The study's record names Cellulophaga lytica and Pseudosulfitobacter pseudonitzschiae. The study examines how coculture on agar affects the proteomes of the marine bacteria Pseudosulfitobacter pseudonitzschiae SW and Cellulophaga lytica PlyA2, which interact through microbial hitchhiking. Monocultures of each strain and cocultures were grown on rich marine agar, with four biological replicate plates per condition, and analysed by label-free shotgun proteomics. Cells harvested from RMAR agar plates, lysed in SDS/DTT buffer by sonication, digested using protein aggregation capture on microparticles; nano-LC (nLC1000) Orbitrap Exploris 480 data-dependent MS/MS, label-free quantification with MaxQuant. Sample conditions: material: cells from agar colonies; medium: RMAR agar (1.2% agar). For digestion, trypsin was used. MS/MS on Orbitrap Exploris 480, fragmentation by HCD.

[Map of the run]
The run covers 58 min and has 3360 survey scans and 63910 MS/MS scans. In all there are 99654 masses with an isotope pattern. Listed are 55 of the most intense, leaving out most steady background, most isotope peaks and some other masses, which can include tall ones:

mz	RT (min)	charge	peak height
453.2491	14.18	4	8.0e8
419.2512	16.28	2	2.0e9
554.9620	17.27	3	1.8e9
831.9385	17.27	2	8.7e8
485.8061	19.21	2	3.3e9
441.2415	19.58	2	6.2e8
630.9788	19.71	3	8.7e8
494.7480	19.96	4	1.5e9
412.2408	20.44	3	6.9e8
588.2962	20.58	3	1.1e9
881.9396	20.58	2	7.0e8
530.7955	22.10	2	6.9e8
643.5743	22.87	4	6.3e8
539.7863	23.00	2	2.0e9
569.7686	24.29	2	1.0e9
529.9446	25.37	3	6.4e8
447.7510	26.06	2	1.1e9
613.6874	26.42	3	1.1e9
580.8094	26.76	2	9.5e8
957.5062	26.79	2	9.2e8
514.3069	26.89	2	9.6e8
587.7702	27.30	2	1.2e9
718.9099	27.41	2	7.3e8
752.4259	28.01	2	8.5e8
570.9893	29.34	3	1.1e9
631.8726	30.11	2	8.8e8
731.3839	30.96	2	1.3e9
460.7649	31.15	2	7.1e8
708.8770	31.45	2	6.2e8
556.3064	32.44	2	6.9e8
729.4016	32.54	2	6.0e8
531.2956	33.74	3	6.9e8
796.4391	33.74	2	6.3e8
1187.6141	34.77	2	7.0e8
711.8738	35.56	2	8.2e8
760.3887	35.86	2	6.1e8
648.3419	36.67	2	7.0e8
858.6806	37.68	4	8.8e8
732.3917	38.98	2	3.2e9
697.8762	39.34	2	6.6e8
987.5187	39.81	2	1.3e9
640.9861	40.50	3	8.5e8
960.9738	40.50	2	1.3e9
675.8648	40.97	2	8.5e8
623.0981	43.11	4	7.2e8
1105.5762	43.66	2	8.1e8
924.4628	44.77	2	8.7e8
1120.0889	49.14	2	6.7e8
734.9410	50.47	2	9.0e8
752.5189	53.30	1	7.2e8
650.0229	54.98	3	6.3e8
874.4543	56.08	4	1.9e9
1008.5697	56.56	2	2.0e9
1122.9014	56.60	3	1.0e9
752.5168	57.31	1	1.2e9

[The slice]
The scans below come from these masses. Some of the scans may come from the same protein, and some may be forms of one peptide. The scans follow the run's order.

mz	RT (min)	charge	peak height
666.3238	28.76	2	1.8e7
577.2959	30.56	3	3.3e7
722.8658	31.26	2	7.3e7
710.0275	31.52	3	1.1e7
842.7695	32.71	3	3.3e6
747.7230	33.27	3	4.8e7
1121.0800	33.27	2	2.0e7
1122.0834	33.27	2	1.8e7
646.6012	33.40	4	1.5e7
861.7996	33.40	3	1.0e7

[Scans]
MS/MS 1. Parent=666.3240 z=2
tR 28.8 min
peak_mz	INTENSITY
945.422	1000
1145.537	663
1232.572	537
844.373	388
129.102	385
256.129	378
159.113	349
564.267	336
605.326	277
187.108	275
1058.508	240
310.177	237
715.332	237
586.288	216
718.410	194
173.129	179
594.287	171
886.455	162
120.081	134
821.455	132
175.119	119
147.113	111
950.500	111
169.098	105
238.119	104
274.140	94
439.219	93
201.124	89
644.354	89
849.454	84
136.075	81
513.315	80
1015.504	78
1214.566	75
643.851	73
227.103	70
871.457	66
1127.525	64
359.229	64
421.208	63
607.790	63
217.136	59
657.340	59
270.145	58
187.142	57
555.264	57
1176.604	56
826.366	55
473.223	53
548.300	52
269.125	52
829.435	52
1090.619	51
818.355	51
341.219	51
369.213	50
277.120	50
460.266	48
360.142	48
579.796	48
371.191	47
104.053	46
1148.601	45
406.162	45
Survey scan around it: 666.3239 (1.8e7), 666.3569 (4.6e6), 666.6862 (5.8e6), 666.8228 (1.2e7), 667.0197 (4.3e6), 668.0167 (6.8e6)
Fragment ions: 120.081 (immonium F) | 129.102 (y1-H2O) | 136.075 (immonium Y) | 147.113 (y1) | 159.113 (a2) | 169.098 (b2-H2O) | 173.129 (internal-SL-CO) | 187.108 (b2) | 201.124 (internal-SL) | 256.129 (b3-H2O) | 274.140 (b3) | 277.120 (internal-EF) | 310.177 (y2) | 360.142 (internal-TEE) | 369.213 (b4-H2O) | 406.162 (internal-EEF) | 421.208 (y3-H2O) | 439.219 (y3) | 473.223 (internal-LTEE) | 564.267 (y9-H2O++) | 586.288 (y4) | 715.332 (y5) | 826.366 (y6-H2O) | 844.373 (y6) | 945.422 (y7) | 1058.508 (y8) | 1127.525 (y9-H2O) | 1145.537 (y9) | 1214.566 (y10-H2O) | 1232.572 (y10)
Peptide: VSSLTEEFEYK
Conf.: 99%

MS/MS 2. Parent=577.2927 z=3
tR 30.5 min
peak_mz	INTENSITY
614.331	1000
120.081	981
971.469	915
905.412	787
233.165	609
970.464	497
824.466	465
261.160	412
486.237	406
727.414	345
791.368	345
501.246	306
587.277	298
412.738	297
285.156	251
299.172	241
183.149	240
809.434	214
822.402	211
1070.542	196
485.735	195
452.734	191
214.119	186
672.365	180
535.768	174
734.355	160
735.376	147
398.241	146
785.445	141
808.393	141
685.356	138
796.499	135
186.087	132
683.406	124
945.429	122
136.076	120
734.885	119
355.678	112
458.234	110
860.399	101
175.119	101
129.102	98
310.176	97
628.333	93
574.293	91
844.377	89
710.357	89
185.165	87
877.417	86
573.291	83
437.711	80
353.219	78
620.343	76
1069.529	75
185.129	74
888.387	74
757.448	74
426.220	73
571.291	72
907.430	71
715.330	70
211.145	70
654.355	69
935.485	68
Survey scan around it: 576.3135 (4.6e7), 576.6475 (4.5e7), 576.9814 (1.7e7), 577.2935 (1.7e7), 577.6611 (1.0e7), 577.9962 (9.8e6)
Fragment ions: 120.081 (immonium F) | 136.076 (immonium Y) | 175.119 (y1) | 412.738 (y6++) | 458.234 (b4) | 501.246 (y3) | 571.291 (precursor-NH3+++) | 587.277 (b5) | 614.331 (y4) | 727.414 (y5) | 734.355 (b6) | 791.368 (b7) | 824.466 (y6) | 877.417 (a8) | 888.387 (b8-NH3) | 905.412 (b8)
Peptide: SRVDEFGNPIIYYR selected as M+1
Conf.: 90%
Another precursor seems to contribute: FLVNAIVPYHFHNR (3+), giving 261.160 (b2) | 426.220 (y3) | 573.291 (y4) | 970.464 (y7) | 1069.529 (y8)

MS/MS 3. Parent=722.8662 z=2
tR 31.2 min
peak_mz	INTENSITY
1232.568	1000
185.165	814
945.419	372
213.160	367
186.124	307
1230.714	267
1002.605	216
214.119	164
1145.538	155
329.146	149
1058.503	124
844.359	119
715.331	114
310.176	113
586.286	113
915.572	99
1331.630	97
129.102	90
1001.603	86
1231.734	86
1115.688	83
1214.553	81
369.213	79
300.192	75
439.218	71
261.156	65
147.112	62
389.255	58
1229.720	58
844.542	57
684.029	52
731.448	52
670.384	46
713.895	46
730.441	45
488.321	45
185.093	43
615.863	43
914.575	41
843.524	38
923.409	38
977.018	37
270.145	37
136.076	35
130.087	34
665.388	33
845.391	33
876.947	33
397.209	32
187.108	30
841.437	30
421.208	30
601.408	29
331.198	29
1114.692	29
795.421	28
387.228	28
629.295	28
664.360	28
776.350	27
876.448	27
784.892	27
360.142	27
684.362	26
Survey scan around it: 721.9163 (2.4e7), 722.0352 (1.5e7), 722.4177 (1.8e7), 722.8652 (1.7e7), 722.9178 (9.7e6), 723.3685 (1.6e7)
Relative to scan 1, the neutral mass is about 113.08 Da heavier. The peaks in common include scan 1's y2, y3, y4, y5, y7, y8, y9 and y10. Moved by the same mass: that scan's b2 to 300.192 (b3 here), b3 to 387.228 (b4 here).
Fragment ions: 129.102 (y1-H2O) | 130.087 (y1-NH3) | 136.076 (immonium Y) | 147.112 (y1) | 185.165 (a2) | 187.108 (internal-VS) | 213.160 (b2) | 300.192 (b3) | 310.176 (y2) | 360.142 (internal-TEE) | 369.213 (b4-H2O) | 387.228 (b4) | 421.208 (y3-H2O) | 439.218 (y3) | 586.286 (y4) | 715.331 (y5) | 841.437 (b8-H2O) | 945.419 (y7) | 1058.503 (y8) | 1145.538 (y9) | 1214.553 (y10-H2O) | 1232.568 (y10) | 1331.630 (y11)
Peptide: IVSSLTEEFEYK
Conf.: 99%
Another precursor seems to contribute: NVDLSALEIVKGGK (2+), giving 214.119 (b2) | 261.156 (y3) | 329.146 (b3) | 488.321 (y5) | 730.441 (y7) | 843.524 (y8) | 1001.603 (y10)

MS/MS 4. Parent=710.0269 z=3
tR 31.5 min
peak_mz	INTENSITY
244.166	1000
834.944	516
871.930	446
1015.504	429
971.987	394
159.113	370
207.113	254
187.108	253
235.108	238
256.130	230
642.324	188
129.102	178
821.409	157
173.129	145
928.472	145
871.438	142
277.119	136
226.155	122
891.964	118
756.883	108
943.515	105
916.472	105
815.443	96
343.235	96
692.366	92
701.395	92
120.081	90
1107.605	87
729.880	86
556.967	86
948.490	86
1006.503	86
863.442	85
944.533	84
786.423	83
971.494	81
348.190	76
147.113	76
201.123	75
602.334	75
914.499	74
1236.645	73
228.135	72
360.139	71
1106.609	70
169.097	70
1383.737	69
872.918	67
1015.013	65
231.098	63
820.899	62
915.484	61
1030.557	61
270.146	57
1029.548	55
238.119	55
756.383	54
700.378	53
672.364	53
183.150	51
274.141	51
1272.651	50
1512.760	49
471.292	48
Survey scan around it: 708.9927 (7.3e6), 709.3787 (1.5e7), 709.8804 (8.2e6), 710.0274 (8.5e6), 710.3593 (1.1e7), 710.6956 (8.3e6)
Compared with scan 1, the neutral mass is about 796.43 Da heavier. The peaks in common include scan 1's b2, b3 and y1. Moved by the same mass: that scan's y2 to 1106.609 (y9 here).
Fragment ions: 120.081 (immonium F) | 129.102 (y1-H2O) | 147.113 (y1) | 159.113 (a2) | 169.097 (b2-H2O) | 187.108 (b2) | 226.155 (y2-H2O) | 244.166 (y2) | 256.130 (b3-H2O) | 274.141 (b3) | 343.235 (y3) | 360.139 (internal-TEE) | 471.292 (y4) | 602.334 (y5) | 701.395 (y6) | 756.383 (y12++) | 815.443 (y7) | 820.899 (y13++) | 871.438 (y14++) | 971.494 (y16++) | 1006.503 (y17-NH3++) | 1015.013 (y17++) | 1106.609 (y9) | 1107.605 (y9 isotope)
Peptide: VSSLTEEFEYKNVMQVPK
Conf.: 99%

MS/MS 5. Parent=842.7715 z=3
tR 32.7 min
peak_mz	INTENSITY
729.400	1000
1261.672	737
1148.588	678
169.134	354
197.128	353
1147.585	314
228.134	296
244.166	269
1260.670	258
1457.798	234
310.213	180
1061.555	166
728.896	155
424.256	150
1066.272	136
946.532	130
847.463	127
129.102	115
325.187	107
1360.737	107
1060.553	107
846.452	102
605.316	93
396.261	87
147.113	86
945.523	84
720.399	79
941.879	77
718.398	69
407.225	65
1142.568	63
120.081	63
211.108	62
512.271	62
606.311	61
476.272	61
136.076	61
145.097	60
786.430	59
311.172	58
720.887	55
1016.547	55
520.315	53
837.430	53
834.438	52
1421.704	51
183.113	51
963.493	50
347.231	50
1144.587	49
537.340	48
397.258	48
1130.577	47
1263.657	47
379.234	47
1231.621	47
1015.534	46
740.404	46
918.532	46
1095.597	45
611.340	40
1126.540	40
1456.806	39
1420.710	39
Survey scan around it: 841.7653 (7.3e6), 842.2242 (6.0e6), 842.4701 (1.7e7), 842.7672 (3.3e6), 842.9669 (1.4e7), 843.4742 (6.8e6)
Fragment ions: 120.081 (immonium F) | 129.102 (y1-H2O) | 136.076 (immonium Y) | 147.113 (y1) | 244.166 (y2) | 1015.534 (b9) | 1144.587 (b10) | 1263.657 (precursor++) | 1420.710 (b12) | 1421.704 (b12 isotope)
Peptide: ERIVSSLTEEFEYKNVMQVPK
Conf.: 90%

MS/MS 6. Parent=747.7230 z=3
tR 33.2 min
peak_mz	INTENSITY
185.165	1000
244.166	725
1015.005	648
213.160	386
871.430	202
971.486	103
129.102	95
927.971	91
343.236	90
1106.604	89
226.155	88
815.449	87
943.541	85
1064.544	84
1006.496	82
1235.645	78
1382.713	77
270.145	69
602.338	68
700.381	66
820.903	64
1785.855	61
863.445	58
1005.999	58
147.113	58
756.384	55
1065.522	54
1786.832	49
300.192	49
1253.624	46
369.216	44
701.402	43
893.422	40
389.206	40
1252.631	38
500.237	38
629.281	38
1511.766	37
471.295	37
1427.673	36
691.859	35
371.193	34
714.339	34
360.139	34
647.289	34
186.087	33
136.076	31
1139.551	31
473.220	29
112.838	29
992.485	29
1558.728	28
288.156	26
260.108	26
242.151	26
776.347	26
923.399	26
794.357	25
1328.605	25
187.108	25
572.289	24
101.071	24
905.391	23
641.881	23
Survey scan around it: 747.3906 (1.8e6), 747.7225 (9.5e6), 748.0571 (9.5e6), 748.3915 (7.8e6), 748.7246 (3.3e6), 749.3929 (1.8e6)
Compared with scan 4, the neutral mass is about 113.09 Da heavier. Recurring here: scan 4's y6, y7, y9, y12++, y13++, y14++, y16++ and y17++. Shifted by that mass: scan 4's b2 to 300.192 (b3 here).
Fragment ions: 101.071 (immonium Q) | 129.102 (y1-H2O) | 136.076 (immonium Y) | 147.113 (y1) | 185.165 (a2) | 187.108 (internal-VS) | 213.160 (b2) | 226.155 (y2-H2O) | 244.166 (y2) | 260.108 (internal-MQ) | 270.145 (internal-SSL-H2O) | 288.156 (internal-SSL) | 300.192 (b3) | 343.236 (y3) | 360.139 (internal-TEE) | 369.216 (b4-H2O) | 389.206 (internal-SSLT) | 471.295 (y4) | 473.220 (internal-NVMQ) | 602.338 (y5) | 691.859 (y11++) | 701.402 (y6) | 756.384 (y12++) | 815.449 (y7) | 820.903 (y13++) | 871.430 (y14++) | 927.971 (y15++) | 943.541 (y8) | 971.486 (y16++) | 1005.999 (y17-H2O++) | 1006.496 (y17-H2O++ isotope) | 1015.005 (y17++) | 1064.544 (y18++) | 1106.604 (y9) | 1235.645 (y10) | 1382.713 (y11) | 1511.766 (y12)
Peptide: IVSSLTEEFEYKNVMQVPK
Conf.: 99%

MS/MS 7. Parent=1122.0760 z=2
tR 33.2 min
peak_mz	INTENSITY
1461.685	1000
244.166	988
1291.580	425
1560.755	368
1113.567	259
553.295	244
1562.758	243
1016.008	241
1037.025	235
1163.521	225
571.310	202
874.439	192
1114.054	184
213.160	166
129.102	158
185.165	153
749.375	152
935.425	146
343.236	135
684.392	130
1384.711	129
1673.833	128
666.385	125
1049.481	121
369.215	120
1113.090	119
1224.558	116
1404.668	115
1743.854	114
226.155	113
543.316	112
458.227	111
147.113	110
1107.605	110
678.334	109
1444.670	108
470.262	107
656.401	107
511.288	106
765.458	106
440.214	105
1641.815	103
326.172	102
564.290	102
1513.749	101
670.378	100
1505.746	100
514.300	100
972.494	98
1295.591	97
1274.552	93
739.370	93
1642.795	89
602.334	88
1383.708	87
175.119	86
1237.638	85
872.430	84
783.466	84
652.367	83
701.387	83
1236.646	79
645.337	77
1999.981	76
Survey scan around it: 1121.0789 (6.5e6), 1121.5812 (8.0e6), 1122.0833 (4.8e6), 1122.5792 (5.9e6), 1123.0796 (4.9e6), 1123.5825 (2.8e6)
Fragment ions: 129.102 (y1-H2O) | 147.113 (y1) | 185.165 (a2) | 213.160 (b2) | 226.155 (y2-H2O) | 244.166 (y2) | 343.236 (y3) | 369.215 (b4-H2O) | 602.334 (y5) | 1107.605 (y9) | 1236.646 (y10) | 1383.708 (y11) | 1384.711 (y11 isotope) | 1641.815 (y13)
Peptide: IVSSLTEEFEYKN[+0.9840]VMQVPK selected as M+1
Conf.: 80%

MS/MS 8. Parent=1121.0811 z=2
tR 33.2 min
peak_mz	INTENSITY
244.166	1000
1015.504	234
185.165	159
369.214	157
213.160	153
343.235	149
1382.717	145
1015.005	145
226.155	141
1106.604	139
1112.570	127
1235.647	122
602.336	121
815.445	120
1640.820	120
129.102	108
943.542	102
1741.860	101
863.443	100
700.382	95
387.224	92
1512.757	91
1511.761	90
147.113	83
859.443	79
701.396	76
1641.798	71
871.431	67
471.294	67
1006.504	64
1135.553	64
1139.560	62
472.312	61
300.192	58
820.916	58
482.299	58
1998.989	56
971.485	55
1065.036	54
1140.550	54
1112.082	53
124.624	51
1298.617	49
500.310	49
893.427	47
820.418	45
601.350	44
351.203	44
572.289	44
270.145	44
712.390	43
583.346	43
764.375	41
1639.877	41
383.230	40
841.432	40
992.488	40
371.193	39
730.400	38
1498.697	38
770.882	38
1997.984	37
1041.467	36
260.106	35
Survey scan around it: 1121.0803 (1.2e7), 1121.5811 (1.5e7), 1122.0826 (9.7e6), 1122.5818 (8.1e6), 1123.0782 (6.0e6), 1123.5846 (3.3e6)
The same neutral mass as scan 6, in a different charge state and at about the same time. Shared peaks include that scan's y8, y9, y10, y11, y12, y14++, y16++ and y17++.
Fragment ions: 129.102 (y1-H2O) | 147.113 (y1) | 185.165 (a2) | 213.160 (b2) | 226.155 (y2-H2O) | 244.166 (y2) | 260.106 (internal-MQ) | 300.192 (b3) | 343.235 (y3) | 369.214 (b4-H2O) | 387.224 (b4) | 471.294 (y4) | 472.312 (a5) | 482.299 (b5-H2O) | 500.310 (b5) | 583.346 (b6-H2O) | 602.336 (y5) | 701.396 (y6) | 712.390 (b7-H2O) | 730.400 (b7) | 770.882 (b13++) | 815.445 (y7) | 820.418 (b14++) | 820.916 (b14++ isotope) | 841.432 (b8-H2O) | 859.443 (b8) | 871.431 (y14++) | 943.542 (y8) | 971.485 (y16++) | 1006.504 (b9) | 1015.005 (y17++) | 1015.504 (y17++ isotope) | 1106.604 (y9) | 1112.082 (precursor-H2O++) | 1112.570 (precursor-NH3++) | 1135.553 (b10) | 1235.647 (y10) | 1298.617 (b11) | 1382.717 (y11) | 1511.761 (y12) | 1512.757 (y12 isotope) | 1741.860 (y14) | 1997.984 (b17) | 1998.989 (b17 isotope)
Peptide: IVSSLTEEFEYKNVMQVPK
Conf.: 99%

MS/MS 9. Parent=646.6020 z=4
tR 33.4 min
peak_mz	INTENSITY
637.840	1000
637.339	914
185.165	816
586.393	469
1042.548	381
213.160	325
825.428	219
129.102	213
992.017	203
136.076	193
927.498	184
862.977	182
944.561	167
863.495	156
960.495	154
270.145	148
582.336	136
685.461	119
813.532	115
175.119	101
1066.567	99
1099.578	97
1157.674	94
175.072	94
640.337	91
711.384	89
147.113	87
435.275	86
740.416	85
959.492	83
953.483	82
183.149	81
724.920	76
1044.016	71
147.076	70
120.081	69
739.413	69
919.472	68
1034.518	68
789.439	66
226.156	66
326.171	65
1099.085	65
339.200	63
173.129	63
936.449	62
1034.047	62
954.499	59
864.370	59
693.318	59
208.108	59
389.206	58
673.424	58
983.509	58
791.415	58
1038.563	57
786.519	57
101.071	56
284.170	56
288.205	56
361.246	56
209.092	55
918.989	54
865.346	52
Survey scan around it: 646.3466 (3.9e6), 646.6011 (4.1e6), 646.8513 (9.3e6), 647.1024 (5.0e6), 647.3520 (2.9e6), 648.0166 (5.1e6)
Against scan 8, the neutral mass is about 342.23 Da heavier. Recurring here: that scan's b2 and y1. Moved by the same mass, divided by the ion's charge: that scan's y2 to 586.393 (y5 here), y3 to 685.461 (y6 here), y5 to 944.561 (y8 here), y7 to 1157.674 (y10 here), y14++ to 1042.548 (y17++ here).
Fragment ions: 101.071 (immonium Q) | 120.081 (immonium F) | 129.102 (y1-H2O) | 136.076 (immonium Y) | 147.076 (internal-SS-CO) | 147.113 (y1) | 175.072 (internal-SS) | 185.165 (a2) | 213.160 (b2) | 226.156 (internal-PK) | 361.246 (y3) | 389.206 (internal-SSLT) | 586.393 (y5) | 685.461 (y6) | 724.920 (y12++) | 789.439 (y13++) | 862.977 (y14++) | 918.989 (y15-NH3++) | 927.498 (y15++) | 944.561 (y8) | 983.509 (y16-NH3++) | 992.017 (y16++) | 1042.548 (y17++) | 1099.085 (y18++) | 1099.578 (y18++ isotope) | 1157.674 (y10)
Peptide: IVSSLTEEFEYKNVMQVPKLTK
Conf.: 99%

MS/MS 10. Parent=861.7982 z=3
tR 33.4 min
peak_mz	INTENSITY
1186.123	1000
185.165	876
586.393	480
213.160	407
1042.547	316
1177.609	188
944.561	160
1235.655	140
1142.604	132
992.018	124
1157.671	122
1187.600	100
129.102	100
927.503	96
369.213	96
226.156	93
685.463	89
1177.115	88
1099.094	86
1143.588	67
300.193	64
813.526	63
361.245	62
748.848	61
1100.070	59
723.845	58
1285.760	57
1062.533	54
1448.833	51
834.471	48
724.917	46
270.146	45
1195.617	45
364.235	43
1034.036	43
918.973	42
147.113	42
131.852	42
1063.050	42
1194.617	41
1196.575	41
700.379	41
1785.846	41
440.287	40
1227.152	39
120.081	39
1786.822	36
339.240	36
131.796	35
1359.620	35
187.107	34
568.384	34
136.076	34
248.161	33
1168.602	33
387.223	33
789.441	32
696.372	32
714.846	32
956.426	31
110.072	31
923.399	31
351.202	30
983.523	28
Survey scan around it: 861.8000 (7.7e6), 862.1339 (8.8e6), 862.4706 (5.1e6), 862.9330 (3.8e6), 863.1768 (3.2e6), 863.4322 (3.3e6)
The same neutral mass as scan 9, in a different charge state and at about the same time. Recurring here: scan 9's y8, y10, y12++, y13++, y15++, y16++, y17++ and y18++.
Fragment ions: 120.081 (immonium F) | 129.102 (y1-H2O) | 136.076 (immonium Y) | 147.113 (y1) | 185.165 (a2) | 187.107 (internal-VS) | 213.160 (b2) | 226.156 (internal-PK) | 248.161 (y2) | 300.193 (b3) | 339.240 (internal-PKL) | 361.245 (y3) | 369.213 (b4-H2O) | 387.223 (b4) | 440.287 (internal-PKLT) | 568.384 (y5-H2O) | 586.393 (y5) | 685.463 (y6) | 724.917 (y12++) | 789.441 (y13++) | 813.526 (y7) | 918.973 (y15-NH3++) | 927.503 (y15++) | 944.561 (y8) | 983.523 (y16-NH3++) | 992.018 (y16++) | 1034.036 (y17-NH3++) | 1042.547 (y17++) | 1099.094 (y18++) | 1142.604 (y19++) | 1157.671 (y10) | 1168.602 (b20++) | 1177.115 (y20-H2O++) | 1177.609 (y20-NH3++) | 1186.123 (y20++) | 1227.152 (y21-NH3++) | 1235.655 (y21++) | 1285.760 (y11) | 1448.833 (y12)
Peptide: IVSSLTEEFEYKNVMQVPKLTK
Conf.: 99%

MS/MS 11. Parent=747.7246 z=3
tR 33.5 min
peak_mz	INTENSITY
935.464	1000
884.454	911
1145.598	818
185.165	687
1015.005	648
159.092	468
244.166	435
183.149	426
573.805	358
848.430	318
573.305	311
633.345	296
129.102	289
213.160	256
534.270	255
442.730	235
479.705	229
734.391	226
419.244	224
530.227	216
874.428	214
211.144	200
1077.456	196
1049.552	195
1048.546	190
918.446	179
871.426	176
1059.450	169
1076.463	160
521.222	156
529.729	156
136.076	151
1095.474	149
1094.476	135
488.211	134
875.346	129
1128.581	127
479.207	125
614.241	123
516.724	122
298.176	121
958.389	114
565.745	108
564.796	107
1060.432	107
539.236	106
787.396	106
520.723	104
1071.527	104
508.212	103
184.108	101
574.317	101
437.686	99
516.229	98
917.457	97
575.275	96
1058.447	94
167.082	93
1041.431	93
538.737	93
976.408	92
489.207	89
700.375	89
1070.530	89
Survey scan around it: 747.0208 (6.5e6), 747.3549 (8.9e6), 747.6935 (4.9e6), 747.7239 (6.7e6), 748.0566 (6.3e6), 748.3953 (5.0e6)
The same neutral mass as scan 8, at another charge and at about the same time. Shared peaks include that scan's b2, y2, y14++ and y17++.
Fragment ions: 129.102 (y1-H2O) | 136.076 (immonium Y) | 185.165 (a2) | 213.160 (b2) | 244.166 (y2) | 871.426 (y14++) | 1015.005 (y17++)
Peptide: IVSSLTEEFEYKNVMQVPK
Conf.: 60%
Another precursor seems to contribute: QMYAHFNTTPISNTVDLMR (3+), giving 419.244 (y3) | 534.270 (y4) | 734.391 (y6) | 848.430 (y7) | 935.464 (y8) | 1048.546 (y9) | 1094.476 (b9) | 1145.598 (y10)

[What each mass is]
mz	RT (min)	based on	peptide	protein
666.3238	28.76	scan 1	VSSLTEEFEYK	rplE
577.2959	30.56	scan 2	SRVDEFGNPIIYYR selected as M+1	Electron transport protein SCO1/SenC (F0RCL3)
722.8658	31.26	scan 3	IVSSLTEEFEYK	rplE
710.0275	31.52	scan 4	VSSLTEEFEYKNVMQVPK	rplE
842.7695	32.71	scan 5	ERIVSSLTEEFEYKNVMQVPK	rplE
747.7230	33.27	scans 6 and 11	IVSSLTEEFEYKNVMQVPK	rplE
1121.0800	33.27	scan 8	IVSSLTEEFEYKNVMQVPK	rplE
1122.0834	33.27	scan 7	IVSSLTEEFEYKN[+0.9840]VMQVPK selected as M+1 (uncertain)	rplE, if the peptide is right
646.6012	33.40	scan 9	IVSSLTEEFEYKNVMQVPKLTK	rplE
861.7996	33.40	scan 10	IVSSLTEEFEYKNVMQVPKLTK	rplE

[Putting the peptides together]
- Scans 1, 3, 4, 5, 6, 8, 9 and 10: 6 peptides of Large ribosomal subunit protein uL5 (rplE, F0RF04). These scans cover residues 13-36 of its 183 residues. Scans 7 and 11 may belong here too.